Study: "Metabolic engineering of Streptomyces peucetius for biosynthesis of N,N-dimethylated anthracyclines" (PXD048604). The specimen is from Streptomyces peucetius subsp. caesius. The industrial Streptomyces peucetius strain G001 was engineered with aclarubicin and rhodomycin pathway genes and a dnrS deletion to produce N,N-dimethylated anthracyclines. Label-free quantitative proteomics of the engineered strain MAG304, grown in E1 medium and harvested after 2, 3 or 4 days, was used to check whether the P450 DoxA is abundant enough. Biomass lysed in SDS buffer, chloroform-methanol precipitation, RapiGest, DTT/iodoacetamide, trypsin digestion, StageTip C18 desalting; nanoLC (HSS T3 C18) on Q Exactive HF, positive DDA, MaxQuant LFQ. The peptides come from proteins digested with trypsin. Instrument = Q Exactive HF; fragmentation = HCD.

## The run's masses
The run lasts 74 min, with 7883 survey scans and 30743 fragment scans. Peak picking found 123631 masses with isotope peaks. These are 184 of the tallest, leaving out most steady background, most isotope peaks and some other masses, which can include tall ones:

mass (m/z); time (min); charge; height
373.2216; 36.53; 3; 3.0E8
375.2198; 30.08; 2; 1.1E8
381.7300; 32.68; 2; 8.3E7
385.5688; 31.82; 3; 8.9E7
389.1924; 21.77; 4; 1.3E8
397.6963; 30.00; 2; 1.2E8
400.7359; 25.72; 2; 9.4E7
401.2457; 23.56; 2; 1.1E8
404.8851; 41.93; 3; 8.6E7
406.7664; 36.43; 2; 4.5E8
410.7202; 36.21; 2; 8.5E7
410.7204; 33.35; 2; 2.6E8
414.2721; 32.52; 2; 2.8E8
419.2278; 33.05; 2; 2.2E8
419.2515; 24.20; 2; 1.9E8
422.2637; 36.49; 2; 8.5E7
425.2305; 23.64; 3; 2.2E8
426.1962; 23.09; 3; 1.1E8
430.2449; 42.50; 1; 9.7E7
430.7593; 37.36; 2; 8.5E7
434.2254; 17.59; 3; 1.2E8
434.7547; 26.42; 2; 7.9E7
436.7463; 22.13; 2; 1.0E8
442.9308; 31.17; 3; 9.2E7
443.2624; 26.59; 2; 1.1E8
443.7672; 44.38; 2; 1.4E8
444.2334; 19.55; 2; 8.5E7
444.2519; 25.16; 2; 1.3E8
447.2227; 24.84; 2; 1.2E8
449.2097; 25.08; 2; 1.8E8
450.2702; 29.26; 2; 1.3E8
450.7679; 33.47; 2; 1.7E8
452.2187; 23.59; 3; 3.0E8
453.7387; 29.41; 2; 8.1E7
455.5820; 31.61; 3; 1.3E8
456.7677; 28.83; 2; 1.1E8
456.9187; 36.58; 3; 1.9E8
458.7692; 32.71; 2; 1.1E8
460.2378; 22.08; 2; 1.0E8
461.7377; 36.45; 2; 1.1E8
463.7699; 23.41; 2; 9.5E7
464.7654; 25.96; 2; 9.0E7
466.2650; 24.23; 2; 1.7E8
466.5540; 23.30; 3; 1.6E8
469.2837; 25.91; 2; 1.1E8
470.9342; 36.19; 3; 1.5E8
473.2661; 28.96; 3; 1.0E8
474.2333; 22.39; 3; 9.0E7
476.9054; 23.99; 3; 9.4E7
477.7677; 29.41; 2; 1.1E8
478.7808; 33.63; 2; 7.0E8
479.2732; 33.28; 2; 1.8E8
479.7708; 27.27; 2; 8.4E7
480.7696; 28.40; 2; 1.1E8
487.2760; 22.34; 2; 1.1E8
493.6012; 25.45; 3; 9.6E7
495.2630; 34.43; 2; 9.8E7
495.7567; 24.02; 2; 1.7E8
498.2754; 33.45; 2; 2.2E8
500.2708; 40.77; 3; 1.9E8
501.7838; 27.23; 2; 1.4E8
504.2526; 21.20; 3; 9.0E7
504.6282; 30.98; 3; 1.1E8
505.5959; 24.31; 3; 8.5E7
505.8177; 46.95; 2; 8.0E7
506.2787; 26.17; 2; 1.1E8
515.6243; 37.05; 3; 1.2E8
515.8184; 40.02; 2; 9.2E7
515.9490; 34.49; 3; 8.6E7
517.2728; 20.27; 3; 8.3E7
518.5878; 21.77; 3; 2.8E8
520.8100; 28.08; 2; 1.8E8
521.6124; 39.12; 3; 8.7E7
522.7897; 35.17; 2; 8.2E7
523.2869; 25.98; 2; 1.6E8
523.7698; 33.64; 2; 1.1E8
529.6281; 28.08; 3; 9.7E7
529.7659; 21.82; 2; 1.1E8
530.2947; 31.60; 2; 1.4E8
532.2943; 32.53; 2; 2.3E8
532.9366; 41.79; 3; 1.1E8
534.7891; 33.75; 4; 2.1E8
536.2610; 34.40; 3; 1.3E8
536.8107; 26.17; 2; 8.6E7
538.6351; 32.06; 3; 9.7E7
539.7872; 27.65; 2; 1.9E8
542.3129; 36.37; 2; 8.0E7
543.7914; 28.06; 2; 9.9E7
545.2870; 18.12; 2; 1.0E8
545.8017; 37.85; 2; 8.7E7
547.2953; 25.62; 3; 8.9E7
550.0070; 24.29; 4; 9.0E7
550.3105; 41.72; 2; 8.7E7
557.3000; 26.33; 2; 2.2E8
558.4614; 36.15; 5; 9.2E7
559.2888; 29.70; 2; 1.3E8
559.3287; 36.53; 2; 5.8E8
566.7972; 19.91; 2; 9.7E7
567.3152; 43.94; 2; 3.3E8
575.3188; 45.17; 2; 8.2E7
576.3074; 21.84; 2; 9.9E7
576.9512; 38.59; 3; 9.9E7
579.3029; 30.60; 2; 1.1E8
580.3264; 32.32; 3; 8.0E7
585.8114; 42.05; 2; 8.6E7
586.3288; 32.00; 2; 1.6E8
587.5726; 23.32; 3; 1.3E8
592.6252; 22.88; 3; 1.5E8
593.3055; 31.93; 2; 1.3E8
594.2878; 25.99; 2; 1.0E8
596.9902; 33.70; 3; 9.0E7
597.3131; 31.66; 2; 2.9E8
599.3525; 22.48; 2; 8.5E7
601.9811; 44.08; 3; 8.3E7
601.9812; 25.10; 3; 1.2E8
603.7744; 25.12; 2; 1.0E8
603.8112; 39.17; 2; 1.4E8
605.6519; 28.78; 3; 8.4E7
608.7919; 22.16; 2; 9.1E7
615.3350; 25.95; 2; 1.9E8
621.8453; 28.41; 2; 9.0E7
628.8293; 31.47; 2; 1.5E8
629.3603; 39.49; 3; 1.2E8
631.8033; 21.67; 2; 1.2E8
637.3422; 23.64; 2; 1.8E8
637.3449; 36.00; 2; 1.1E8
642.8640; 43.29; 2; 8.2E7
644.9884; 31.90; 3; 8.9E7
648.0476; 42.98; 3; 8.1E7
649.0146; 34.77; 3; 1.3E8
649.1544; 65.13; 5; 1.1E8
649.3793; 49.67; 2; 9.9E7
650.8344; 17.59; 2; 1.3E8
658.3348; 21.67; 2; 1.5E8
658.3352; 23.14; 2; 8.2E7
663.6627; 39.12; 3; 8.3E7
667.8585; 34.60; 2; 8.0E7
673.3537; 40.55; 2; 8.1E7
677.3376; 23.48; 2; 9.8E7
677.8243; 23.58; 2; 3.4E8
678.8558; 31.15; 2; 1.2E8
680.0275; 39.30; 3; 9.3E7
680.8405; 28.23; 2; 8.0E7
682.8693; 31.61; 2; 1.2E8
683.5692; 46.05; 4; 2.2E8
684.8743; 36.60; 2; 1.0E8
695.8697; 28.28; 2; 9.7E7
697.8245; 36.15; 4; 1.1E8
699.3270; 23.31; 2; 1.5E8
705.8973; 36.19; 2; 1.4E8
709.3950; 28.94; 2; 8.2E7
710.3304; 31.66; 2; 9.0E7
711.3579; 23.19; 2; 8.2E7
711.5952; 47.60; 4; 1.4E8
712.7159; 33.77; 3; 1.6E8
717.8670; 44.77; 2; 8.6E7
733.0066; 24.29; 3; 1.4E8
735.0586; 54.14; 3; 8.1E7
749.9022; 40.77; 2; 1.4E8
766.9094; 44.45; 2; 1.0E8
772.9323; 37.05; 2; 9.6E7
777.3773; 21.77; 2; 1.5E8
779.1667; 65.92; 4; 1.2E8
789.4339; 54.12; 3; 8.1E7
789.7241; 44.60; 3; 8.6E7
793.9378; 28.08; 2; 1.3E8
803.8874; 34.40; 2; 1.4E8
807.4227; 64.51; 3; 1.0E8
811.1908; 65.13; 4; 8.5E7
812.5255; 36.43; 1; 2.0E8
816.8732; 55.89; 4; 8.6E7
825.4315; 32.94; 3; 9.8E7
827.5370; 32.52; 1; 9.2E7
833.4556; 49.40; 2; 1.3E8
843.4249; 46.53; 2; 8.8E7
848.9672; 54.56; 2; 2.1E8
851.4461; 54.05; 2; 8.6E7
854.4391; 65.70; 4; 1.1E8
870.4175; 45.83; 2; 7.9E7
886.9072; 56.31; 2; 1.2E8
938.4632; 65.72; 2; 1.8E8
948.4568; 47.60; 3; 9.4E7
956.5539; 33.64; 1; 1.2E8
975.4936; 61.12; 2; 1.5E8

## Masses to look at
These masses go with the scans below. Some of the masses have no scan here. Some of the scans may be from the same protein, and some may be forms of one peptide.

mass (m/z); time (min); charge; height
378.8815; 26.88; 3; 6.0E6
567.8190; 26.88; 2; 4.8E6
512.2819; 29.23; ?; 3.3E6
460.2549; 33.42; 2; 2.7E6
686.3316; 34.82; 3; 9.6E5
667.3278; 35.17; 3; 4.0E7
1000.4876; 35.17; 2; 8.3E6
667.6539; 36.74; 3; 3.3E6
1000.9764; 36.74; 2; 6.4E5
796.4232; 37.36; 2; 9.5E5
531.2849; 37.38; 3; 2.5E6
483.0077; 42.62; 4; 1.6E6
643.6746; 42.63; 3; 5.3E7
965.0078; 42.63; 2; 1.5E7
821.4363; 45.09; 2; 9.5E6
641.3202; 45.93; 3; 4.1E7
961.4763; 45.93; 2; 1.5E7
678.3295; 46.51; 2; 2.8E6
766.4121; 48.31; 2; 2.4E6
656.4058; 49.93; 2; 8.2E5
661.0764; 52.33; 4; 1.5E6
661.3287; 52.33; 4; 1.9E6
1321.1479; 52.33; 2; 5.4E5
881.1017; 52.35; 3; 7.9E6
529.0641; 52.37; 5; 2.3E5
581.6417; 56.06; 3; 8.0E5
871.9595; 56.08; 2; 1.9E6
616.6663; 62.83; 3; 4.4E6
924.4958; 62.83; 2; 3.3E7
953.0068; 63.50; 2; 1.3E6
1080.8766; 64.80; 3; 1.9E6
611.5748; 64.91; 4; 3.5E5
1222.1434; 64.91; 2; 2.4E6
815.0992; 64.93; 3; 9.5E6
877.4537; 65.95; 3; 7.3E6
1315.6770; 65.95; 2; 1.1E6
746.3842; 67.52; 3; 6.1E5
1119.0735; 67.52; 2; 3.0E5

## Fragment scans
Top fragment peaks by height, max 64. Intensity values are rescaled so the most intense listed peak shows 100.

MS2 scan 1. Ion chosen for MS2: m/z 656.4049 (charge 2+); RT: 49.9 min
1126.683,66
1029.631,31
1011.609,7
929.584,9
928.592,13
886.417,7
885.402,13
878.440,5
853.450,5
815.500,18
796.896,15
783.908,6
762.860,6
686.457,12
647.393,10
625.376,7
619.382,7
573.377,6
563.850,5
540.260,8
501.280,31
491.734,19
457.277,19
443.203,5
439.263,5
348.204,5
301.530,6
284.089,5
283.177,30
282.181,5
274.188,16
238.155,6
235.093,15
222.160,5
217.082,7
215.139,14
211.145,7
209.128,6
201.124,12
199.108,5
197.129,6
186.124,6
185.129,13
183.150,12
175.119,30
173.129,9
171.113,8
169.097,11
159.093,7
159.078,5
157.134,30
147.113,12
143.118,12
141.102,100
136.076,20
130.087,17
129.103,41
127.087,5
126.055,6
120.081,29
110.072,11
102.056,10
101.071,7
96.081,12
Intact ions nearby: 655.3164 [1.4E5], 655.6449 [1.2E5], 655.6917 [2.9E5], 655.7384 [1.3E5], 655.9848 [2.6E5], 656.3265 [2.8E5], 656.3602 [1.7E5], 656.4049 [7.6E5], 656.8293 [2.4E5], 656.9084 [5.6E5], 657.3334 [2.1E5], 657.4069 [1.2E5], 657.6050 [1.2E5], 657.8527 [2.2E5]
Peak identities:
102.056	Imm-E
175.119	y1
283.177	b2
563.850	y10^2
573.377	y5
647.393	p-H2O^2
686.457	y6
815.500	y7
928.592	y8
1029.631	y9
1126.683	y10
Proposed peptides:
#1 K(cam)PTLELLTLAR, 70%
#2 (cam)-KPTLELLTLAR, 20%
The site of the modification is ambiguous.

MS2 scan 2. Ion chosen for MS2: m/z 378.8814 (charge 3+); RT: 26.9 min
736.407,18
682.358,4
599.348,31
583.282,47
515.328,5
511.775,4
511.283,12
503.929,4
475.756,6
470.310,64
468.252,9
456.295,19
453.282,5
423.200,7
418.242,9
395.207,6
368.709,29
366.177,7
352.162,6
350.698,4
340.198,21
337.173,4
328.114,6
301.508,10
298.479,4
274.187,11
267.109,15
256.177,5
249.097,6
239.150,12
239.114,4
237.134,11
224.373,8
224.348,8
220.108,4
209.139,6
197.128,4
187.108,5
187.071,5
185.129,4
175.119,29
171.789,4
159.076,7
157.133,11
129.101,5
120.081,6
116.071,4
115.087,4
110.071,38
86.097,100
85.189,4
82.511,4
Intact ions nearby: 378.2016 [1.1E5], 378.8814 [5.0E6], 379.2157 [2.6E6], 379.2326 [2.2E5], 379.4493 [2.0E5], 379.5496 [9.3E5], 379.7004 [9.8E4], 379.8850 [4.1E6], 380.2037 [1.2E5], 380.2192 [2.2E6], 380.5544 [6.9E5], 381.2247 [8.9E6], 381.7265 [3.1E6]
Peak identities:
86.097	Imm-L/I
110.071	Imm-H
157.133	a2
159.076	int AD-CO
175.119	y1
185.129	b2
187.071	int AD
197.128	int PV
209.139	int VH-CO
237.134	int VH
239.114	int HE-CO
249.097	int HE-H2O
256.177	y2-H2O
267.109	int HE
274.187	y2
352.162	int DVH
366.177	int VHE
368.709	y6^2
418.242	y7^2
423.200	int ADVH
453.282	y4-NH3
470.310	y4
475.756	y8^2
511.283	y9^2
599.348	y5
736.407	y6
Proposed peptides:
#1 IADVHEPVVR, 99%

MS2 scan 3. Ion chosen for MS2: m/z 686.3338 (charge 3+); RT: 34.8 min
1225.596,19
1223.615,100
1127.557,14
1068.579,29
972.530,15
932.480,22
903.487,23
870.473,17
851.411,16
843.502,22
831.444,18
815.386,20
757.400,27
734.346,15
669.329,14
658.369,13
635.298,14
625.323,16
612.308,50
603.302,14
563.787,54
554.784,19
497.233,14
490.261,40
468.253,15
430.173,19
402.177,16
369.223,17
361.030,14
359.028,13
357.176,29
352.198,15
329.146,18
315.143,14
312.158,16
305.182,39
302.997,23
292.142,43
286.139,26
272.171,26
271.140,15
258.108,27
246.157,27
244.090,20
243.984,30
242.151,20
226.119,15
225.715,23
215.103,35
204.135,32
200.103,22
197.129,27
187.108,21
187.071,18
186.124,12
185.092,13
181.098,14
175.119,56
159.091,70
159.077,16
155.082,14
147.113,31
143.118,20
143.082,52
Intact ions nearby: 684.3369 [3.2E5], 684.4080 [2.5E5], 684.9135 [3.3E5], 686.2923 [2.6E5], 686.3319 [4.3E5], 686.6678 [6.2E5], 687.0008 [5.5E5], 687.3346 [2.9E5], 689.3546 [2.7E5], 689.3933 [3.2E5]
Peak identities:
143.082	b2
147.113	y1
159.077	int TG
159.091	Imm-W
186.124	y2-H2O
187.071	int DA
187.108	y2-NH3
204.135	y2
215.103	int VD
242.151	b3
286.139	int AVD
292.142	int PH(cam)
305.182	y3
315.143	int AGW
357.176	b4
430.173	int DAGW
490.261	y5
554.784	y10-H2O^2
563.787	y10^2
603.302	y11-H2O^2
612.308	y11^2
815.386	y14^2
932.480	y9
1223.615	y11
Proposed peptides:
#1 AAVDAGWYPH(cam)TNQVGQTGK, 90%

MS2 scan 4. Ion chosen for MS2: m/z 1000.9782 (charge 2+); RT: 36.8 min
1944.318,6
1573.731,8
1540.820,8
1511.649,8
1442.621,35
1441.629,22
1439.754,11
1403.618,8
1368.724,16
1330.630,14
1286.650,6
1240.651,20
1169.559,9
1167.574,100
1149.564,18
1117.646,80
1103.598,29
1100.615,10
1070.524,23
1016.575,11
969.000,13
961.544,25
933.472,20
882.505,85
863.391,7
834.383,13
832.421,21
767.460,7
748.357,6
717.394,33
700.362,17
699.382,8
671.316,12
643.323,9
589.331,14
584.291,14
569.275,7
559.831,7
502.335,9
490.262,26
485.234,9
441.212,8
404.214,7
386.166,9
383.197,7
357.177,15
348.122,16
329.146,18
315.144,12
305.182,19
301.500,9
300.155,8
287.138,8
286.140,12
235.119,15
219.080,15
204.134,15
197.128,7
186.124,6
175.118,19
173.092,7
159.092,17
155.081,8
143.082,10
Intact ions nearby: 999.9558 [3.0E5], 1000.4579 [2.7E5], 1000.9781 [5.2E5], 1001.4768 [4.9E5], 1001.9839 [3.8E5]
Compared with scan 3, this peptide measures about 56.04 Da lighter. The peaks in common include scan 3's b2, b4, y2, y3 and y5. Shifted by that mass, divided by the ion's charge: scan 3's y11 to 1167.574, y11^2 to 584.291.
Peak identities:
143.082	b2
159.092	Imm-W
186.124	y2-H2O
204.134	y2
235.119	int PH
286.140	int AVD
287.138	int GQT
305.182	y3
315.144	int AGW
357.177	b4
485.234	b6
490.262	y5
584.291	y11^2
589.331	y6
643.323	a7
671.316	b7
699.382	y7-H2O
700.362	y7-NH3
717.394	y7
832.421	y8
834.383	b8
933.472	y9
1070.524	y10
1149.564	y11-H2O
1167.574	y11
1330.630	y12
1573.731	y14
Proposed peptides:
#1 AAVDAGWYPHTN(deam)QVGQTGK, 99%

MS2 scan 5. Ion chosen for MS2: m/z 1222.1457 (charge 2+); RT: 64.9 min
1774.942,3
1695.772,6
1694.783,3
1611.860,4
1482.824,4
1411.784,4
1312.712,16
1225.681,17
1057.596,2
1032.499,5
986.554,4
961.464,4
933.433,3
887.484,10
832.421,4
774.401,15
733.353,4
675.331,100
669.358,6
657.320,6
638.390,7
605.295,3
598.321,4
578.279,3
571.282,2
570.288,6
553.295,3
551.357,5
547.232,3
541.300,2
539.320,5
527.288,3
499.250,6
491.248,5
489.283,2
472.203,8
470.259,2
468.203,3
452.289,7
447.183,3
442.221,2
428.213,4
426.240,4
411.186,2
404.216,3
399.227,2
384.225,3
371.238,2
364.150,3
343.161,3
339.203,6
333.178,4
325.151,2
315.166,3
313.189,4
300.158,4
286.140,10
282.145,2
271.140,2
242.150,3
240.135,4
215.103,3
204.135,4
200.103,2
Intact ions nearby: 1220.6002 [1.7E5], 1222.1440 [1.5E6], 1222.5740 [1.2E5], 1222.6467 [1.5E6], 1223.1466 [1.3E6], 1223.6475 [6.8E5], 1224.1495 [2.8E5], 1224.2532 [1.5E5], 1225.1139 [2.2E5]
Peak identities:
200.103	int QA
204.135	y2
215.103	b2
240.135	int PAA
242.150	int LQ
271.140	int QAA
286.140	b3
300.158	int DAL
313.189	int ALQ
315.166	y3-H2O
333.178	y3
339.203	int PAAV
343.161	int PSSA
364.150	int AYE
384.225	int ALQA
399.227	b4
404.216	y4
428.213	int DALQ
452.289	int PAAVL
472.203	int PSSAE
491.248	y5
527.288	b5
551.357	int PAAVLV
578.279	y6
598.321	b6
657.320	y7-H2O
669.358	b7
675.331	y7
774.401	y8
832.421	b8
887.484	y9
961.464	b9
986.554	y10
1032.499	b10
1057.596	y11
1225.681	y13
1312.712	y14
1411.784	y15
1482.824	y16
1611.860	y17
1774.942	y18
Proposed peptides:
#1 VDALQAAYEAVSPAAVLVPSSAEGK, 99%

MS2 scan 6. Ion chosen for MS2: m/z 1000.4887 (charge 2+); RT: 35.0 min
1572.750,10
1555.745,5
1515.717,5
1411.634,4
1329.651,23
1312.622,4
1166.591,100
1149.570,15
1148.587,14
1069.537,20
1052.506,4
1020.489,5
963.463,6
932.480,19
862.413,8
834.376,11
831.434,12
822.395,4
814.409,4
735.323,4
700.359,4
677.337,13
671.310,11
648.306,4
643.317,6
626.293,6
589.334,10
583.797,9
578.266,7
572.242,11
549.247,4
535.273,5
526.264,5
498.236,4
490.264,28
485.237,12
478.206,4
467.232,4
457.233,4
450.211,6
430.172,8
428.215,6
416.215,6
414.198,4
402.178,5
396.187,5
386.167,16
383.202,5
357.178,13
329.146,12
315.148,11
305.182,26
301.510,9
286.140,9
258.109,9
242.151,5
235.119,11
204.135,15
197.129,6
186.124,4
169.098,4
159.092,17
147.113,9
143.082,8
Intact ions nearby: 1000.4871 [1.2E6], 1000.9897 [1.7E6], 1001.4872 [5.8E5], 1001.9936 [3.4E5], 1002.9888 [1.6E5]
Against scan 3, this peptide measures about 57.02 Da lighter. The peaks in common include that scan's b2, b3, b4, y1, y2, y3, y5 and y9. Moved by the same mass, divided by the ion's charge: that scan's y10^2 to 535.273, y11 to 1166.591, y11^2 to 583.797.
Peak identities:
143.082	b2
147.113	y1
159.092	Imm-W
186.124	y2-H2O
204.135	y2
235.119	int PH
242.151	b3
286.140	int AVD
305.182	y3
315.148	int AGW
357.178	b4
416.215	y4-NH3
428.215	b5
430.172	int DAGW
450.211	int PHTN
467.232	b6-H2O
478.206	int AGWY
485.237	b6
490.264	y5
526.264	y10-H2O^2
535.273	y10^2
578.266	int PHTNQ
583.797	y11^2
589.334	y6
643.317	a7
671.310	b7
677.337	int PHTNQV
700.359	y7-NH3
814.409	y8-NH3
822.395	y15^2
831.434	y8
834.376	b8
932.480	y9
1052.506	y10-NH3
1069.537	y10
1148.587	y11-H2O
1149.570	y11-NH3
1166.591	y11
1312.622	y12-NH3
1329.651	y12
1411.634	b13
1515.717	y13
1555.745	y14-NH3
1572.750	y14
Proposed peptides:
#1 AAVDAGWYPHTNQVGQTGK, 99%

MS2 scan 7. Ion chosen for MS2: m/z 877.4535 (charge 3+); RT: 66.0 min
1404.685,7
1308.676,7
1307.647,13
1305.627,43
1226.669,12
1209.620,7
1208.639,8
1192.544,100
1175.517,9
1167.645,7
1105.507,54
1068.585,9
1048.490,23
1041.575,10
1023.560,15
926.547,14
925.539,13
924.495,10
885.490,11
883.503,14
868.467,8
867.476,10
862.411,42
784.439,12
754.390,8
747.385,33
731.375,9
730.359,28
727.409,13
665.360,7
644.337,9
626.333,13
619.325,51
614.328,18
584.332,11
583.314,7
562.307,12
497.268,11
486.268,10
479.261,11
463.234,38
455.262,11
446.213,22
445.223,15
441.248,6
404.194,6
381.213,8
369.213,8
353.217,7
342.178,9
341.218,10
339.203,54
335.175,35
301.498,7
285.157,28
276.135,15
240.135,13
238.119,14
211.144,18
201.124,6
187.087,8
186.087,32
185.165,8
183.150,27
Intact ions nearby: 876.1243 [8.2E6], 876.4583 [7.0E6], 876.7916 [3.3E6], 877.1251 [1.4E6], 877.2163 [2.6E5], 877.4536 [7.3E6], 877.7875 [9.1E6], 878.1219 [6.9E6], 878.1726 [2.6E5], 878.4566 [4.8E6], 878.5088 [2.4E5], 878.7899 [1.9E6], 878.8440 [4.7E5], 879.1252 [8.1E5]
Peak identities:
183.150	int PL-CO
186.087	int GQ
201.124	int IS
211.144	int PL
238.119	b3-H2O
276.135	int QF
285.157	int VGQ
335.175	y3
339.203	int PLQ
341.218	a4
342.178	int GVGQ
369.213	b4
404.194	int QFQ
445.223	y4-H2O
446.213	y4-NH3
463.234	y4
479.261	b5-H2O
486.268	int PLQF
497.268	b5
562.307	y5
614.328	int PLQFQ
619.325	y6
626.333	b6-H2O
644.337	b6
730.359	y7-NH3
747.385	y7
754.390	b7-H2O
862.411	y8
867.476	b8-H2O
868.467	b8-NH3
885.490	b8
924.495	b9-H2O
1023.560	b10-H2O
1041.575	b10
1048.490	y9
1105.507	y10
1175.517	y11-NH3
1192.544	y11
1208.639	b12-H2O
1209.620	b12-NH3
1226.669	b12
1305.627	y12
1404.685	y13
Proposed peptides:
#1 GTPLQFQLGVGQVISGWDQGVQGMK, 99%

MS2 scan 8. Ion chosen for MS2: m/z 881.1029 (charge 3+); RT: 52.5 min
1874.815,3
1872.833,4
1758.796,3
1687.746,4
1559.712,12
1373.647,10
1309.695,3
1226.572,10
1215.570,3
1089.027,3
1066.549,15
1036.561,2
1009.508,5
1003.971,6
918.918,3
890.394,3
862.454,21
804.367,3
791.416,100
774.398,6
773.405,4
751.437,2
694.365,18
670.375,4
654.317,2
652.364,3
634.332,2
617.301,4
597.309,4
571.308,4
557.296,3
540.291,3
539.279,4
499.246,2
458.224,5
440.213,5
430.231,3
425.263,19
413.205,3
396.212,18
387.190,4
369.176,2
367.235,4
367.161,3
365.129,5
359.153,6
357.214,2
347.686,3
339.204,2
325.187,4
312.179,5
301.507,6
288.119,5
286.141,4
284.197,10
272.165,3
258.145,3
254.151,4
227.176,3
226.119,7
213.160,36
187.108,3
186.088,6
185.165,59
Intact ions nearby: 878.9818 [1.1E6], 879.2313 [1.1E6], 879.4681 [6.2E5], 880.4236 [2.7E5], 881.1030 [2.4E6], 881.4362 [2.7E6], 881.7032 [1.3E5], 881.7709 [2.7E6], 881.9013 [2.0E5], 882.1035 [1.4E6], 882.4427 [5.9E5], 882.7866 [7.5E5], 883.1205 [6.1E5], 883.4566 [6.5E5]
Peak identities:
185.165	a2
186.088	int NA
213.160	b2
284.197	b3
286.141	int ADV
288.119	int TAD
312.179	y2
347.686	y6^2
359.153	int ATAD
365.129	int FC(cam)G
367.161	int PPGD
367.235	b4-H2O
387.190	int TADV
396.212	y7^2
425.263	y3
540.291	y4
571.308	b6
597.309	y5
617.301	int PPGDIH
652.364	b7-H2O
670.375	b7
694.365	y6
751.437	b8-H2O
773.405	y7-H2O
774.398	y7-NH3
791.416	y7
862.454	y8
1066.549	y10
1226.572	y11
1373.647	y12
1559.712	y14
1687.746	y15
1758.796	y16
1872.833	y17
Proposed peptides:
#1 LVATADVVNAQGEFC(cam)GFAPPGDIHR, 99%

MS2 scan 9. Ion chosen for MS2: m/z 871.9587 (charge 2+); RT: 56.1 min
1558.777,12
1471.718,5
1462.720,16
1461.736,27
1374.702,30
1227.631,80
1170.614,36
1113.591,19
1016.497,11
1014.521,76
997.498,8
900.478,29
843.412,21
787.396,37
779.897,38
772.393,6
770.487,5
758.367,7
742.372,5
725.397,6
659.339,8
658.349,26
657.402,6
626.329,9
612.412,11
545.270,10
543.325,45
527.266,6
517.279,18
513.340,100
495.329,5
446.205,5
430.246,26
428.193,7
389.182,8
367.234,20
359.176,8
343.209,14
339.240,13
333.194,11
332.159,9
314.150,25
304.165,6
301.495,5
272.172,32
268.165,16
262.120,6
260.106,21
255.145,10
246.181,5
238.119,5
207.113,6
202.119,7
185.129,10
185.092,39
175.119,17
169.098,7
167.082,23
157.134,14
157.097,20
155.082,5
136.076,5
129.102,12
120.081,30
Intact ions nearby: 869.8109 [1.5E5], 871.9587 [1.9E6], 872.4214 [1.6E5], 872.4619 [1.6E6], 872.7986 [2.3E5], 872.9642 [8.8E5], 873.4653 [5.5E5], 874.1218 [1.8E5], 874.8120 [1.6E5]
Peak identities:
120.081	Imm-F
129.102	int GV-CO
157.097	int GV
157.134	a2
167.082	int PS-H2O
169.098	int AP
175.119	y1
185.092	int PS
185.129	b2
255.145	y2-NH3
262.120	int FGG
272.172	y2
314.150	int PSF-H2O
332.159	int PSF
343.209	y3
389.182	int PSFG
430.246	y4
446.205	int PSFGG
543.325	y5
545.270	int PSFGGV
658.349	y6
779.897	y15^2
787.396	y7
900.478	y8
997.498	y9-NH3
1014.521	y9
1113.591	y10
1170.614	y11
1227.631	y12
1374.702	y13
1461.736	y14
1558.777	y15
Proposed peptides:
#1 LAPSFGGVNLEDISAPR, 99%

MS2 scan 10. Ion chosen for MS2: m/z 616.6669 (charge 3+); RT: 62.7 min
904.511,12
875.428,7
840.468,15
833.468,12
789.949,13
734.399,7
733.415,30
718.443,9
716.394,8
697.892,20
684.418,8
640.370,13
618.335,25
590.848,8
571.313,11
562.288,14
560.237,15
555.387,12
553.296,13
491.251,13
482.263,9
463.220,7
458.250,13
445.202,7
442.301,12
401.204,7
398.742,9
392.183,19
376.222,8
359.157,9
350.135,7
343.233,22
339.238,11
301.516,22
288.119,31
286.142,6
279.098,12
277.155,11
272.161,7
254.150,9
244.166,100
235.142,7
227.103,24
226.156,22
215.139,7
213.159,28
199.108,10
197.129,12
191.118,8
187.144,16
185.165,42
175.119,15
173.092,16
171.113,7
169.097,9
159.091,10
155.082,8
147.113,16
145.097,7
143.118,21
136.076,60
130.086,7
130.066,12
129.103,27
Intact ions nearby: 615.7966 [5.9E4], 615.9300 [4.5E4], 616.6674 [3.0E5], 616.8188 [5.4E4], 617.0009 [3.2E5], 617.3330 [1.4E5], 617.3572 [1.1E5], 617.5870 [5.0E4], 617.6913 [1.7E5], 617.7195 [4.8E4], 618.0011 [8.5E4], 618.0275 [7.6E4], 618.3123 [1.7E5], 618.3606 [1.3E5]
Peak identities:
129.103	y1-H2O
130.086	y1-NH3
136.076	Imm-Y
147.113	y1
185.165	a2
213.159	b2
226.156	y2-H2O
244.166	y2
288.119	int TAD
343.233	y3
350.135	int ADY
359.157	int TADA
376.222	int YLV
392.183	int DYL
401.204	int LTAD
442.301	y4
463.220	int ADYL
482.263	b5-H2O
491.251	int DYLV
553.296	b6-H2O
555.387	y5
560.237	int PEFAD
571.313	b6
718.443	y6
833.468	y7
904.511	y8
Proposed peptides:
#1 VLTADAPEFADYLVVPK, 99%

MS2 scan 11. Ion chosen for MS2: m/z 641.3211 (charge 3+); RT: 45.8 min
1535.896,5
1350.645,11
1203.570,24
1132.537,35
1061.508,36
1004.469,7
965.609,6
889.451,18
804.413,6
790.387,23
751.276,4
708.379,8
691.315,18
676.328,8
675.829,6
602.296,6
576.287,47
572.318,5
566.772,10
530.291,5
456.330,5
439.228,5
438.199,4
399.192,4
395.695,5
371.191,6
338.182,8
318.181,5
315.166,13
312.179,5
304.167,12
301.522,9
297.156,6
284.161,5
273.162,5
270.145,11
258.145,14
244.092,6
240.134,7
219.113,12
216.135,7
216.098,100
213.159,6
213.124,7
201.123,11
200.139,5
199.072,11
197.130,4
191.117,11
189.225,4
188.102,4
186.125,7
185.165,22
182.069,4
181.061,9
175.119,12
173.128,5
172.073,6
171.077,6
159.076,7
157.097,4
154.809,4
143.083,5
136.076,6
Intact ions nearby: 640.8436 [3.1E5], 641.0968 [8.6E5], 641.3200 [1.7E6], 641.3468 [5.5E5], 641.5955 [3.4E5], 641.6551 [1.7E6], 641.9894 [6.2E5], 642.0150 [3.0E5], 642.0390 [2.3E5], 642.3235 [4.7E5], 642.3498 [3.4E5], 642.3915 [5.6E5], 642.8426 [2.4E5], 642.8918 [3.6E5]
Peak identities:
136.076	Imm-Y
143.083	int AA
157.097	int GV
159.076	int TG
173.128	int VT-CO
175.119	y1
188.102	a2
191.117	int FA-CO
199.072	b2-NH3
201.123	int VT
216.098	b2
219.113	int FA
240.134	int VTG-H2O
244.092	int AGD
258.145	int VTG
297.156	b3-H2O
304.167	int GVF
315.166	b3
318.181	int VFA
338.182	y2
371.191	int GDVV
395.695	y6^2
399.192	b4-NH3
439.228	y3
566.772	y10^2
576.287	y4
602.296	y11^2
675.829	y12^2
676.328	y12^2 13C
691.315	y5
790.387	y6
889.451	y7
1004.469	y8
1061.508	y9
1132.537	y10
1203.570	y11
1350.645	y12
Proposed peptides:
#1 TNVTGVFAAGDVVDHTYR, 99%

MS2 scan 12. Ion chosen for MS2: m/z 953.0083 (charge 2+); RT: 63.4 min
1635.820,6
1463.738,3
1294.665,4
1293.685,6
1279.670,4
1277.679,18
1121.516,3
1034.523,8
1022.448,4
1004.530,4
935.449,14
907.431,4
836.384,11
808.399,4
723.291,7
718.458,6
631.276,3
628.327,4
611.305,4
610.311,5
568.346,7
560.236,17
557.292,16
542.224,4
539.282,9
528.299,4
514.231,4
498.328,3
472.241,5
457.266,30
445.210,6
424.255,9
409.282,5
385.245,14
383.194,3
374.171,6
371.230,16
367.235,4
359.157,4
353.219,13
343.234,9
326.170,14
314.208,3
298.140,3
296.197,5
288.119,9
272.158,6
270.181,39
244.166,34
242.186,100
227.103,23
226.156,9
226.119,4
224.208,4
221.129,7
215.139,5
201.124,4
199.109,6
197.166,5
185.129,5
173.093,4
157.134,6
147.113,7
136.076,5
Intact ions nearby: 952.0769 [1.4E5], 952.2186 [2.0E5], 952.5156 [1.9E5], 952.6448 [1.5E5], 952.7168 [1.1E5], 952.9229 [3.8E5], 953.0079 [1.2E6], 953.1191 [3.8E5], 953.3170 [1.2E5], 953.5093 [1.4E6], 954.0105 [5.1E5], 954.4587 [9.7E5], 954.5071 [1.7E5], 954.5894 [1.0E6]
Relative to scan 10, this peptide measures about 57.02 Da heavier. Shared peaks include scan 10's y1, y2, y3 and y6. Moved by the same mass: that scan's b2 to 270.181, b6 to 628.327.
Peak identities:
136.076	Imm-Y
147.113	y1
173.093	int TA
199.109	int PE-CO
215.139	int LT
226.156	y2-H2O
227.103	int PE
242.186	a2
244.166	y2
270.181	b2
288.119	int TAD
296.197	int VVP
298.140	int APE
343.234	y3
353.219	b3-H2O
359.157	int TADA
371.230	b3
374.171	int PEF
409.282	int LVVP
424.255	b4-H2O
445.210	int APEF
539.282	b5-H2O
557.292	b5
560.236	int PEFAD
610.311	b6-H2O
628.327	b6
718.458	y6
1277.679	y11
1463.738	y13
1635.820	y15
Proposed peptides:
#1 (cam)-VLTADAPEFADYLVVPK, 60%

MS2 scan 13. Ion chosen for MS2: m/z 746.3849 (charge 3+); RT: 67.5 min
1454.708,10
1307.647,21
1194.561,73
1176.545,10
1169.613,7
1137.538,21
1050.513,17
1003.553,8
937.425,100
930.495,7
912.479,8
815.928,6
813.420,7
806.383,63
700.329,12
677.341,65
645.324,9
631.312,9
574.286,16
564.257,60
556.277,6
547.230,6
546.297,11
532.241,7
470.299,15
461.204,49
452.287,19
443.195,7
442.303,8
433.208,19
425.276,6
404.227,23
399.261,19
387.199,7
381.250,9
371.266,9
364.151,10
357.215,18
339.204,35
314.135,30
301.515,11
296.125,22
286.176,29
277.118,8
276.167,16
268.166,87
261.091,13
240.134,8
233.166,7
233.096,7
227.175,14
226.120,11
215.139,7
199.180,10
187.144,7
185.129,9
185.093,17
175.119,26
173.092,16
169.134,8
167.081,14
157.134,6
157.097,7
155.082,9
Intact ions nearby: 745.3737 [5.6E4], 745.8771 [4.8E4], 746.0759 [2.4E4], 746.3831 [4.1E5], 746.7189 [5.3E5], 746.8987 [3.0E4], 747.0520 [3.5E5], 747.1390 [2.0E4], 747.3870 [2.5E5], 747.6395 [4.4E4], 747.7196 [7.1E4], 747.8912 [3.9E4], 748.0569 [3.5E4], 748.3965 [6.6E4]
Peak identities:
155.082	b2-H2O
157.097	int PS-CO
157.134	int LA-CO
167.081	int PS-H2O
173.092	b2
175.119	y1
185.093	int PS
185.129	int LA
187.144	int TI-CO
199.180	int IL-CO
215.139	int TI
227.175	int IL
233.096	int ME-CO
261.091	int ME
268.166	b3-H2O
276.167	y2
277.118	int EF
286.176	b3
296.125	int PSE-H2O
314.135	int PSE
364.151	int SEF
371.266	a4
381.250	b4-H2O
387.199	y3-NH3
399.261	b4
404.227	y3
442.303	a5
452.287	b5-H2O
461.204	int PSEF
470.299	b5
547.230	y4-NH3
564.257	y4
574.286	int PSEFI
631.312	int PSEFIG
645.324	y11-H2O^2
677.341	y5
806.383	y6
912.479	b9-H2O
930.495	b9
937.425	y7
1050.513	y8
1137.538	y9
1169.613	b12-H2O
1176.545	y10-H2O
1194.561	y10
1307.647	y11
1454.708	y12
Proposed peptides:
#1 ATILAPSEFIGSIMELC(cam)QTR, 99%

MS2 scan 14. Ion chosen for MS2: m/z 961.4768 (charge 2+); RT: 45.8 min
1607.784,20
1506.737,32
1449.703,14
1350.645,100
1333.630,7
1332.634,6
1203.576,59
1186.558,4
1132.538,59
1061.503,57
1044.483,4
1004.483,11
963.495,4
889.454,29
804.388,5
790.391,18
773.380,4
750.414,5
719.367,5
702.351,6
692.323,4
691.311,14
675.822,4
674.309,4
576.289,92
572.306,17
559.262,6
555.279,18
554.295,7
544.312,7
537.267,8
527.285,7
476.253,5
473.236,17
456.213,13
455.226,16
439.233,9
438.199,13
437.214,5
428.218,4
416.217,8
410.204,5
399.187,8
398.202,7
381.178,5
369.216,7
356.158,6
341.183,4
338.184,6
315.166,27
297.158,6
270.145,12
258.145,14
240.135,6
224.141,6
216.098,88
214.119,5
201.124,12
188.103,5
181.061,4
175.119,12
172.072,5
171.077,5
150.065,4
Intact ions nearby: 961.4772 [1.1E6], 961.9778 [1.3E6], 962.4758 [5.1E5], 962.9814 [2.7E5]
The same neutral mass as scan 11, in a different charge state and at about the same time. Shared peaks include that scan's y6, y7, y8, y9, y10, y11, y12 and y12^2.
Peak identities:
175.119	y1
188.103	a2
201.124	int VT
214.119	int NV
216.098	b2
240.135	int VTG-H2O
258.145	int VTG
297.158	b3-H2O
315.166	b3
338.184	y2
398.202	b4-H2O
399.187	b4-NH3
416.217	b4
439.233	y3
455.226	b5-H2O
456.213	b5-NH3
473.236	b5
544.312	a6
554.295	b6-H2O
555.279	b6-NH3
559.262	y4-NH3
572.306	b6
576.289	y4
675.822	y12^2
691.311	y5
702.351	b7-NH3
719.367	b7
773.380	b8-NH3
790.391	y6
804.388	y15^2
889.454	y7
1004.483	y8
1044.483	y9-NH3
1061.503	y9
1132.538	y10
1186.558	y11-NH3
1203.576	y11
1332.634	y12-H2O
1333.630	y12-NH3
1350.645	y12
1449.703	y13
1506.737	y14
1607.784	y15
Proposed peptides:
#1 TNVTGVFAAGDVVDHTYR, 98%

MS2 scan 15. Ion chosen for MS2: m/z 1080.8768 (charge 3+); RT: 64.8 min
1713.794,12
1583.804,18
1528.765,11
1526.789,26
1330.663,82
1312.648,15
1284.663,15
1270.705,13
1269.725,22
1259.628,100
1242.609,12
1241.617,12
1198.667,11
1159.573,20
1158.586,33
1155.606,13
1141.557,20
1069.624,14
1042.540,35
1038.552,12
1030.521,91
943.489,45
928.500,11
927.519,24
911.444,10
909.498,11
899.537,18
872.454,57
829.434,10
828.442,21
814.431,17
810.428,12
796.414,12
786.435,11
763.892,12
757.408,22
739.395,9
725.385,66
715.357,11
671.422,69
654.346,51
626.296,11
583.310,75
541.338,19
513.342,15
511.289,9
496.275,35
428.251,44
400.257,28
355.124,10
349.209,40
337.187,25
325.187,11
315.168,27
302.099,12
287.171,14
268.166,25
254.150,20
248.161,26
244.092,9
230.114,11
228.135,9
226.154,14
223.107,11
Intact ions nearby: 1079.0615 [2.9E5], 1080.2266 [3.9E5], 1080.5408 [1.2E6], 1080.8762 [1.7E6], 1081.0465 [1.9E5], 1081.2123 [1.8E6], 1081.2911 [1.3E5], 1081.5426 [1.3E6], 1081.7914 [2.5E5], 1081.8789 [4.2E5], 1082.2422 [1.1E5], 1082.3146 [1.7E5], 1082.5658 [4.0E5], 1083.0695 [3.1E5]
Peak identities:
230.114	int TQ
244.092	int AGD
248.161	y2
254.150	int GPV
268.166	int PVA
287.171	a4
302.099	int GDE
315.168	b4
325.187	int GPVA
349.209	y3
400.257	a5
428.251	b5
496.275	y4
513.342	a6
541.338	b6
583.310	y5
654.346	y6
725.385	y7
739.395	b8-H2O
757.408	b8
763.892	y15^2
810.428	b9-H2O
828.442	b9
872.454	y8
909.498	b10-H2O
927.519	b10
943.489	y9
1030.521	y10
1042.540	b11
1141.557	y11-NH3
1158.586	y11
1241.617	y12-H2O
1242.609	y12-NH3
1259.628	y12
1284.663	b13
1312.648	y13-H2O
1330.663	y13
1526.789	y15
1583.804	y16
Proposed peptides:
#1 IGSGIITDAVDLEAGDEGPVATQSAFAASFTTK as its M+1 isotope, 99%

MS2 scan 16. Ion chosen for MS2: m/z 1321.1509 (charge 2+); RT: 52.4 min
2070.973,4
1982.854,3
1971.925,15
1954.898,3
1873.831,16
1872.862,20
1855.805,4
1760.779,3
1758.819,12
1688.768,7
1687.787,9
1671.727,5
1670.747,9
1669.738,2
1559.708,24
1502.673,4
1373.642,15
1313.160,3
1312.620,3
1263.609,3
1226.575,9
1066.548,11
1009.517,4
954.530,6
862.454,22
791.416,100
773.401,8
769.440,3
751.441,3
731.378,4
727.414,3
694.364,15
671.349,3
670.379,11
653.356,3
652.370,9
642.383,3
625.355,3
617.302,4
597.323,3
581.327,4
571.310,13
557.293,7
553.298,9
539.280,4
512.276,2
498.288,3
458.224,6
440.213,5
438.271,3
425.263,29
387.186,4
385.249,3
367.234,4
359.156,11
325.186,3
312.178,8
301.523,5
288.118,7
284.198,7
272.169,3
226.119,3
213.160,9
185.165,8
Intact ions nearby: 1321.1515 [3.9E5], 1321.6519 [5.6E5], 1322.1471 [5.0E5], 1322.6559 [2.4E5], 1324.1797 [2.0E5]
Same neutral mass as scan 8, at another charge and at about the same time. Shared peaks include that scan's y7, y8, y10, y11, y12, y14, y16 and y17.
Peak identities:
185.165	a2
213.160	b2
284.198	b3
288.118	int TAD
312.178	y2
359.156	int ATAD
367.234	b4-H2O
385.249	b4
387.186	int TADV
425.263	y3
438.271	b5-H2O
553.298	b6-H2O
571.310	b6
617.302	int PPGDIH
642.383	a7
652.370	b7-H2O
670.379	b7
694.364	y6
751.441	b8-H2O
769.440	b8
773.401	y7-H2O
791.416	y7
862.454	y8
954.530	b10
1009.517	y9
1066.548	y10
1226.575	y11
1312.620	p-NH3^2
1373.642	y12
1502.673	y13
1559.708	y14
1669.738	y15-H2O
1670.747	y15-NH3
1687.787	y15
1758.819	y16
1855.805	y17-NH3
1872.862	y17
1954.898	y18-NH3
1971.925	y18
2070.973	y19
Proposed peptides:
#1 LVATADVVNAQGEFC(cam)GFAPPGDIHR, 99%

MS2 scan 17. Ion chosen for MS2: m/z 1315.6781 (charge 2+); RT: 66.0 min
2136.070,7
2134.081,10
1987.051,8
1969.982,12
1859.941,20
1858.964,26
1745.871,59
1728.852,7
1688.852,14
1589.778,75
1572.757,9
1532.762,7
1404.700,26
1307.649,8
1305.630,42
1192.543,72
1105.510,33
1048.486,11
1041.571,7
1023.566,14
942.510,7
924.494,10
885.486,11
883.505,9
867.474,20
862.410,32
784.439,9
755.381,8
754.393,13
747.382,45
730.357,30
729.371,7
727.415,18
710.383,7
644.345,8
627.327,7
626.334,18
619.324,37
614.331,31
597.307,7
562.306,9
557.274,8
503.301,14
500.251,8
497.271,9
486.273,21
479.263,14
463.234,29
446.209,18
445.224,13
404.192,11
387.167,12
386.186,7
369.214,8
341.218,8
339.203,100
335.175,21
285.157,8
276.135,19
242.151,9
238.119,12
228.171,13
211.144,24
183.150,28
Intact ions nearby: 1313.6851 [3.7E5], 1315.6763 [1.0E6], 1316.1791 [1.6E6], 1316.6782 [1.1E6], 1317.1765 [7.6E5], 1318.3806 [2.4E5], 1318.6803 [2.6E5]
Same neutral mass as scan 7, in a different charge state and at about the same time. Shared peaks include that scan's y6, y7, y8, y9, y10, y11, y12 and y13.
Peak identities:
183.150	int PL-CO
211.144	int PL
238.119	b3-H2O
242.151	int LQ
276.135	int QF
285.157	int VGQ
335.175	y3
339.203	int PLQ
341.218	a4
369.214	b4
404.192	int QFQ
445.224	y4-H2O
446.209	y4-NH3
463.234	y4
479.263	b5-H2O
486.273	int PLQF
497.271	b5
562.306	y5
614.331	int PLQFQ
619.324	y6
626.334	b6-H2O
644.345	b6
727.415	int PLQFQL
730.357	y7-NH3
747.382	y7
754.393	b7-H2O
755.381	b7-NH3
862.410	y8
867.474	b8-H2O
885.486	b8
924.494	b9-H2O
942.510	b9
1023.566	b10-H2O
1041.571	b10
1048.486	y9
1105.510	y10
1192.543	y11
1305.630	y12
1404.700	y13
1532.762	y14
1572.757	y15-NH3
1589.778	y15
1688.852	y16
1728.852	y17-NH3
1745.871	y17
1858.964	y18
1969.982	y19-NH3
2134.081	y20
Proposed peptides:
#1 GTPLQFQLGVGQVISGWDQGVQGMK, 99%

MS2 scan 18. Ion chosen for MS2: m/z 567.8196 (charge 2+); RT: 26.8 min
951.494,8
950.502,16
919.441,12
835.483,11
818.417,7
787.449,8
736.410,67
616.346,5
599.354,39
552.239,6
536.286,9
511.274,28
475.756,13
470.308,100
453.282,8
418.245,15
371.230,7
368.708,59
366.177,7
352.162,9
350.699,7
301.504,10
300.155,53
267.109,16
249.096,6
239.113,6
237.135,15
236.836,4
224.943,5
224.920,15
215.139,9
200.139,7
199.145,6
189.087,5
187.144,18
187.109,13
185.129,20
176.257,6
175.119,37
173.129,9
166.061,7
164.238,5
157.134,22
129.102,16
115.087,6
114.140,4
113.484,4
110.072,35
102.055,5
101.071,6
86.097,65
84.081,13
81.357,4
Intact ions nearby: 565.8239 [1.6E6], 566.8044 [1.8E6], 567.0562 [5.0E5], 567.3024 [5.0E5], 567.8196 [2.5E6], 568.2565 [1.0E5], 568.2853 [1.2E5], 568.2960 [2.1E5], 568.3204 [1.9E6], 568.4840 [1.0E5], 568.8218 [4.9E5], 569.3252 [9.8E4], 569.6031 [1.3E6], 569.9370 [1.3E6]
Same neutral mass as scan 2, in a different charge state and at about the same time. The peaks in common include that scan's y1, y4, y5, y6, y6^2, y7^2, y8^2 and y9^2.
Peak identities:
86.097	Imm-L/I
102.055	Imm-E
110.072	Imm-H
157.134	a2
175.119	y1
185.129	b2
199.145	int VV
237.135	int VH
239.113	int HE-CO
249.096	int HE-H2O
267.109	int HE
300.155	b3
352.162	int DVH
366.177	int VHE
368.708	y6^2
418.245	y7^2
453.282	y4-NH3
470.308	y4
475.756	y8^2
511.274	y9^2
536.286	b5
599.354	y5
736.410	y6
835.483	y7
950.502	y8
Proposed peptides:
#1 IADVHEPVVR, 99%

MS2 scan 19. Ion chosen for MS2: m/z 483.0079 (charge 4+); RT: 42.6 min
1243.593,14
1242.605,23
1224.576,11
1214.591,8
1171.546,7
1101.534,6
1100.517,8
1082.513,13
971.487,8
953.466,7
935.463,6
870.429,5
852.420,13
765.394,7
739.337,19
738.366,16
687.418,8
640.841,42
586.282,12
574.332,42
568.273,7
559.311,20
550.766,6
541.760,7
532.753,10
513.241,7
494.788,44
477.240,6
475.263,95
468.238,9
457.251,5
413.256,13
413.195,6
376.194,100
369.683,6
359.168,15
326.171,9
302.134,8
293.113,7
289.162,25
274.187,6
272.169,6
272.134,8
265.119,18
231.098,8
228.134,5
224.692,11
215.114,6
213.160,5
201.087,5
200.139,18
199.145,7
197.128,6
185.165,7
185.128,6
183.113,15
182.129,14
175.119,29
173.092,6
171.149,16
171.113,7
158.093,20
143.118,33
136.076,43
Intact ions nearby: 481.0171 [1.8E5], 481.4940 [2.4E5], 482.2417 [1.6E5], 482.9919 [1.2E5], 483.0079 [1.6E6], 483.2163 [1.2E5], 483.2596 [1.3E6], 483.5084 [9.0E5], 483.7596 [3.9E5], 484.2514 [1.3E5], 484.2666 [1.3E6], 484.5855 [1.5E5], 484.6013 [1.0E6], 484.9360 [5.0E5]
Peak identities:
158.093	y1-NH3
171.149	int VV-CO
173.092	int EA-CO
175.119	y1
185.128	int AI
185.165	int IV-CO
199.145	int VV
201.087	int EA
213.160	int IV
215.114	y2-NH3
231.098	int TE
272.134	y3-NH3
289.162	y3
302.134	int TEA
359.168	y4-NH3
376.194	y4
457.251	y5-H2O
475.263	y5
477.240	b9-H2O^2
513.241	b5-H2O
541.760	b10-H2O^2
550.766	b10^2
574.332	y6
586.282	b11^2
687.418	y7
739.337	b7-H2O
852.420	b8-H2O
870.429	b8
953.466	b9-H2O
971.487	b9
1082.513	b10-H2O
1100.517	b10
1171.546	b11
1224.576	b12-H2O
1242.605	b12
Proposed peptides:
#1 ESTGRPELTEAAIVVSGGR, 99%

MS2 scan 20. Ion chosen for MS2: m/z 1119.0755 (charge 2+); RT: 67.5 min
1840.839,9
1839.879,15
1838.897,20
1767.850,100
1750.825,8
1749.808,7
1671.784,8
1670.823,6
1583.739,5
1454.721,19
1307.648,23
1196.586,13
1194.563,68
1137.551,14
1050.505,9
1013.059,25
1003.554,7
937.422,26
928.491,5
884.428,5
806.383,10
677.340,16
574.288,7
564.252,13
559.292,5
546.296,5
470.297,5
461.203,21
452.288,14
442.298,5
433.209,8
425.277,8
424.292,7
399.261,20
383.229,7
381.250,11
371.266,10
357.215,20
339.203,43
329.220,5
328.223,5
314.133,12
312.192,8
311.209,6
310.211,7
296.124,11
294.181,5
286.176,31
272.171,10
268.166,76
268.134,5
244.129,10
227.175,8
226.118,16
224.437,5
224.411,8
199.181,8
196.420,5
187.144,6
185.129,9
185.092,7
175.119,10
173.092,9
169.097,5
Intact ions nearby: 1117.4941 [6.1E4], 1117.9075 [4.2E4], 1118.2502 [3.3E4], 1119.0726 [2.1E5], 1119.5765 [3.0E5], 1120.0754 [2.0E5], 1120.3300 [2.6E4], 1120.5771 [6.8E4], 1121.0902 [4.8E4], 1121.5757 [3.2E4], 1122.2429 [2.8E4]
The same neutral mass as scan 13, in a different charge state and at about the same time. Shared peaks include scan 13's y5, y6, y7, y8, y9, y10, y11 and y12.
Peak identities:
169.097	int AP
173.092	b2
175.119	y1
185.092	int PS
185.129	int LA
199.181	int IL-CO
227.175	int IL
268.166	b3-H2O
286.176	b3
296.124	int PSE-H2O
310.211	int TIL-H2O
314.133	int PSE
328.223	int TIL
371.266	a4
381.250	b4-H2O
399.261	b4
452.288	b5-H2O
461.203	int PSEF
470.297	b5
564.252	y4
574.288	int PSEFI
677.340	y5
806.383	y6
884.428	y15^2
937.422	y7
1050.505	y8
1137.551	y9
1194.563	y10
1307.648	y11
1454.721	y12
1583.739	y13
1749.808	y15-H2O
1750.825	y15-NH3
1767.850	y15
1838.897	y16
Proposed peptides:
#1 ATILAPSEFIGSIMELC(cam)QTR, 99%

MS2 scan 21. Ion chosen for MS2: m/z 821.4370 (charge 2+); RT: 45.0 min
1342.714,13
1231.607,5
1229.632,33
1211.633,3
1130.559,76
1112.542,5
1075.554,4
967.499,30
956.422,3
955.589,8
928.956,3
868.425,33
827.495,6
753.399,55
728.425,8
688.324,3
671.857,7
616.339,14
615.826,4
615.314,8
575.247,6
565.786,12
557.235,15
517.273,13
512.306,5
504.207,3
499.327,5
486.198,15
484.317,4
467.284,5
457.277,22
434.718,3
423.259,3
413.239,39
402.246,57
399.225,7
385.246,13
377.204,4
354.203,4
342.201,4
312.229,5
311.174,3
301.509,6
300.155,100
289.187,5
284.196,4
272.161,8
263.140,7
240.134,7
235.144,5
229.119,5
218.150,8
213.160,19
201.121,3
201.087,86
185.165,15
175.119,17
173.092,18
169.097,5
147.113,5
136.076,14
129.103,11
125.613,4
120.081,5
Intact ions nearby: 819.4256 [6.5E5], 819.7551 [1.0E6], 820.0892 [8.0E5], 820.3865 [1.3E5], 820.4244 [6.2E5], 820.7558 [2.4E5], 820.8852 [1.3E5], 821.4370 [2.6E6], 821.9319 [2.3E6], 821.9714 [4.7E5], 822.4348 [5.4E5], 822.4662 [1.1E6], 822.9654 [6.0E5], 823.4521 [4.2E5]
Peak identities:
136.076	Imm-Y
173.092	a2
175.119	y1
185.165	int VL-CO
201.087	b2
201.121	int EV-CO
213.160	int VL
229.119	int EV
235.144	int VY-CO
263.140	int VY
272.161	a3
300.155	b3
312.229	int VLV
342.201	int EVL
377.204	y7^2
385.246	a4
402.246	y4
413.239	b4
434.718	y8^2
512.306	b5
517.273	y5
565.786	y10^2
615.314	y11^2
616.339	y6
671.857	y12^2
753.399	y7
868.425	y8
967.499	y9
1112.542	y10-H2O
1130.559	y10
1211.633	y11-H2O
1229.632	y11
1342.714	y12
Proposed peptides:
#1 AEVLVYVDHVDGAVR, 99%

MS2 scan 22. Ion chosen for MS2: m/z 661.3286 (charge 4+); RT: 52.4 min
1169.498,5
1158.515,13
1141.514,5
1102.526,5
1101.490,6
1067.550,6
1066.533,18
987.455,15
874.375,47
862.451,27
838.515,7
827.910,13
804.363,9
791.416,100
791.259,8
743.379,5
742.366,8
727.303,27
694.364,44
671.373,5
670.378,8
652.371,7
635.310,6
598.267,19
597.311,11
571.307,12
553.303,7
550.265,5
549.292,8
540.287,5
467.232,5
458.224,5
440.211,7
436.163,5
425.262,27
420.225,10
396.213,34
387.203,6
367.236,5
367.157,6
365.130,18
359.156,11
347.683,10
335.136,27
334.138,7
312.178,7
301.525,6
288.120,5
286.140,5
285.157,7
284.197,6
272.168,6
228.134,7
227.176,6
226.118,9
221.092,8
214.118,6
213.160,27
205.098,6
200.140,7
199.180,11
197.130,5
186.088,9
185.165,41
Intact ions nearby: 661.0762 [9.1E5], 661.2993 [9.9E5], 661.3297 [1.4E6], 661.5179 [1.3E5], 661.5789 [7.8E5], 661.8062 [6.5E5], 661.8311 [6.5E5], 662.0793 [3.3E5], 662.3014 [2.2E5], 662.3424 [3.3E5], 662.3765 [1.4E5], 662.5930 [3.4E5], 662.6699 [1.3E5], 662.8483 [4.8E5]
Peak identities:
185.165	a2
186.088	int NA
205.098	int GF
213.160	b2
214.118	int VN
284.197	b3
285.157	int VNA
286.140	int ADV
288.120	int TAD
312.178	y2
334.138	int GEF
347.683	y6^2
359.156	int ATAD
365.130	int FC(cam)G
367.236	b4-H2O
387.203	y7-H2O^2
396.213	y7^2
425.262	y3
436.163	int C(cam)GFA
540.287	y4
553.303	b6-H2O
571.307	b6
597.311	y5
652.371	b7-H2O
670.378	b7
694.364	y6
791.416	y7
862.451	y8
1066.533	y10
Proposed peptides:
#1 LVATADVVNAQGEFC(cam)GFAPPGDIHR as its M+1 isotope, 98%

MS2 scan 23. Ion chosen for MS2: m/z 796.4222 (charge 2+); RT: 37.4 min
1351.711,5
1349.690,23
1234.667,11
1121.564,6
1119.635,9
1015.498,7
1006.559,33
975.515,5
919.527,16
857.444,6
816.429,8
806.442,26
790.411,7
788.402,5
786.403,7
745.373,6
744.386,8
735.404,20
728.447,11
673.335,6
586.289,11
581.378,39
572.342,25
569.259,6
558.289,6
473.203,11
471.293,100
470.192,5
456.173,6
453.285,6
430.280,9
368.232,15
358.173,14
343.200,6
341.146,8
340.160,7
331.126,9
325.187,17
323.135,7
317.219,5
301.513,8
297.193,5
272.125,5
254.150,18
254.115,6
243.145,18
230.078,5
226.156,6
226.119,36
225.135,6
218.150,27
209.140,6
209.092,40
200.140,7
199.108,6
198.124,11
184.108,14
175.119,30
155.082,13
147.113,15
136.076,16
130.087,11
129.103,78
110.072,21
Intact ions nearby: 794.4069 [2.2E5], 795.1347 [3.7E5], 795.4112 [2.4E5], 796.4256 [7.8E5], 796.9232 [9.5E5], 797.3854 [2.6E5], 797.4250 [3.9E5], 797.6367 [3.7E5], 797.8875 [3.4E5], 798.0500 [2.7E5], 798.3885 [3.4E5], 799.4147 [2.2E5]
Peak identities:
129.103	y1-H2O
130.087	y1-NH3
136.076	Imm-Y
147.113	y1
155.082	int PG
199.108	int TP
200.140	y2-H2O
218.150	y2
225.135	b2-H2O
226.119	b2-NH3
243.145	b2
254.150	int PGV
317.219	y3
325.187	int PGVA
340.160	b3-H2O
341.146	b3-NH3
358.173	b3
456.173	b4-NH3
471.293	y5
473.203	b4
558.289	a5
569.259	b5-NH3
572.342	y6
586.289	b5
735.404	y7
786.403	b7
806.442	y8
857.444	b8
919.527	y9
1006.559	y10
1119.635	y11
1234.667	y12
1349.690	y13
Proposed peptides:
#1 NKDDLSLAYTPGVAK, 99%

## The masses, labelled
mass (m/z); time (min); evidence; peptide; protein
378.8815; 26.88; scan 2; IADVHEPVVR; lepA
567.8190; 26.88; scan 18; IADVHEPVVR; lepA
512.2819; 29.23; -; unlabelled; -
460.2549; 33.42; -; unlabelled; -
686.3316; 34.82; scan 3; AAVDAGWYPH(cam)TNQVGQTGK; Electron transfer flavoprotein subunit alpha/FixB family protein (A0ABY6I1B5)
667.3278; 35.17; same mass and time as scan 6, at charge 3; AAVDAGWYPHTNQVGQTGK; Electron transfer flavoprotein subunit alpha/FixB family protein (A0ABY6I1B5)
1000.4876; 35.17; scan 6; AAVDAGWYPHTNQVGQTGK; Electron transfer flavoprotein subunit alpha/FixB family protein (A0ABY6I1B5)
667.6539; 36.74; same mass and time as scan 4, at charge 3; AAVDAGWYPHTN(deam)QVGQTGK; Electron transfer flavoprotein subunit alpha/FixB family protein (A0ABY6I1B5)
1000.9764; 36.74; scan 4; AAVDAGWYPHTN(deam)QVGQTGK; Electron transfer flavoprotein subunit alpha/FixB family protein (A0ABY6I1B5)
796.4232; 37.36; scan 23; NKDDLSLAYTPGVAK; NADP-dependent malic enzyme (A0ABY6IBG4)
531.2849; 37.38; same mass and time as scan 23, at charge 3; NKDDLSLAYTPGVAK; NADP-dependent malic enzyme (A0ABY6IBG4)
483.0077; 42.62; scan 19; ESTGRPELTEAAIVVSGGR; Electron transfer flavoprotein subunit alpha/FixB family protein (A0ABY6I1B5)
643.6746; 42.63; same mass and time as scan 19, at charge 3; ESTGRPELTEAAIVVSGGR; Electron transfer flavoprotein subunit alpha/FixB family protein (A0ABY6I1B5)
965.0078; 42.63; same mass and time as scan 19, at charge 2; ESTGRPELTEAAIVVSGGR; Electron transfer flavoprotein subunit alpha/FixB family protein (A0ABY6I1B5)
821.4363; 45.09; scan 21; AEVLVYVDHVDGAVR; Electron transfer flavoprotein subunit alpha/FixB family protein (A0ABY6I1B5)
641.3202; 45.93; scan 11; TNVTGVFAAGDVVDHTYR; -
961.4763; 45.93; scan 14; TNVTGVFAAGDVVDHTYR; -
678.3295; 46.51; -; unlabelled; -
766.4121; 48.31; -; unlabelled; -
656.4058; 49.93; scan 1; K(cam)PTLELLTLAR (site uncertain); Electron transfer flavoprotein subunit alpha/FixB family protein (A0ABY6I1B5)
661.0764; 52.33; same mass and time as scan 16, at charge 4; LVATADVVNAQGEFC(cam)GFAPPGDIHR; Cysteine dioxygenase family protein (A0ABY6IIX1)
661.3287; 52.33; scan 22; LVATADVVNAQGEFC(cam)GFAPPGDIHR as its M+1 isotope; Cysteine dioxygenase family protein (A0ABY6IIX1)
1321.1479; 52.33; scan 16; LVATADVVNAQGEFC(cam)GFAPPGDIHR; Cysteine dioxygenase family protein (A0ABY6IIX1)
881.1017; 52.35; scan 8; LVATADVVNAQGEFC(cam)GFAPPGDIHR; Cysteine dioxygenase family protein (A0ABY6IIX1)
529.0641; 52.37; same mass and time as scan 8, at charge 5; LVATADVVNAQGEFC(cam)GFAPPGDIHR; Cysteine dioxygenase family protein (A0ABY6IIX1)
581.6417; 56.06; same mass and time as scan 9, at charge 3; LAPSFGGVNLEDISAPR; NADP-dependent malic enzyme (A0ABY6IBG4)
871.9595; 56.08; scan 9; LAPSFGGVNLEDISAPR; NADP-dependent malic enzyme (A0ABY6IBG4)
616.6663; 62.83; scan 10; VLTADAPEFADYLVVPK; Electron transfer flavoprotein subunit alpha/FixB family protein (A0ABY6I1B5)
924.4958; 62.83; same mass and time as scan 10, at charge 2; VLTADAPEFADYLVVPK; Electron transfer flavoprotein subunit alpha/FixB family protein (A0ABY6I1B5)
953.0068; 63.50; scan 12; (cam)-VLTADAPEFADYLVVPK (uncertain); Electron transfer flavoprotein subunit alpha/FixB family protein (A0ABY6I1B5), if the peptide is right
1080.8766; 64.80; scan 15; IGSGIITDAVDLEAGDEGPVATQSAFAASFTTK as its M+1 isotope; Electron transfer flavoprotein subunit alpha/FixB family protein (A0ABY6I1B5)
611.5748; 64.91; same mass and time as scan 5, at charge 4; VDALQAAYEAVSPAAVLVPSSAEGK; Electron transfer flavoprotein subunit alpha/FixB family protein (A0ABY6I1B5)
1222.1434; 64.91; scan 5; VDALQAAYEAVSPAAVLVPSSAEGK; Electron transfer flavoprotein subunit alpha/FixB family protein (A0ABY6I1B5)
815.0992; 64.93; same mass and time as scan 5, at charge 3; VDALQAAYEAVSPAAVLVPSSAEGK; Electron transfer flavoprotein subunit alpha/FixB family protein (A0ABY6I1B5)
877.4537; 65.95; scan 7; GTPLQFQLGVGQVISGWDQGVQGMK; -
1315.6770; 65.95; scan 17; GTPLQFQLGVGQVISGWDQGVQGMK; -
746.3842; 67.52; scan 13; ATILAPSEFIGSIMELC(cam)QTR; lepA
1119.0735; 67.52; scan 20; ATILAPSEFIGSIMELC(cam)QTR; lepA

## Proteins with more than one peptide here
- Scans 1, 3, 4, 5, 6, 10, 15, 19 and 21: 7 peptides of Electron transfer flavoprotein subunit alpha/FixB family protein (OGH68_04225, A0ABY6I1B5). These scans cover residues 2-27, 56-97, 107-139, 190-208 and 235-253 of its 320 residues. Scan 12 may belong here too.
- Scans 2, 13, 18 and 20: 2 peptides of Elongation factor 4 (lepA, A0ABY6I518). These scans cover residues 414-443 of its 621 residues.
- Scans 9 and 23: 2 peptides of NADP-dependent malic enzyme (OGH68_24625, A0ABY6IBG4). These scans cover residues 44-58 and 139-155 of its 403 residues.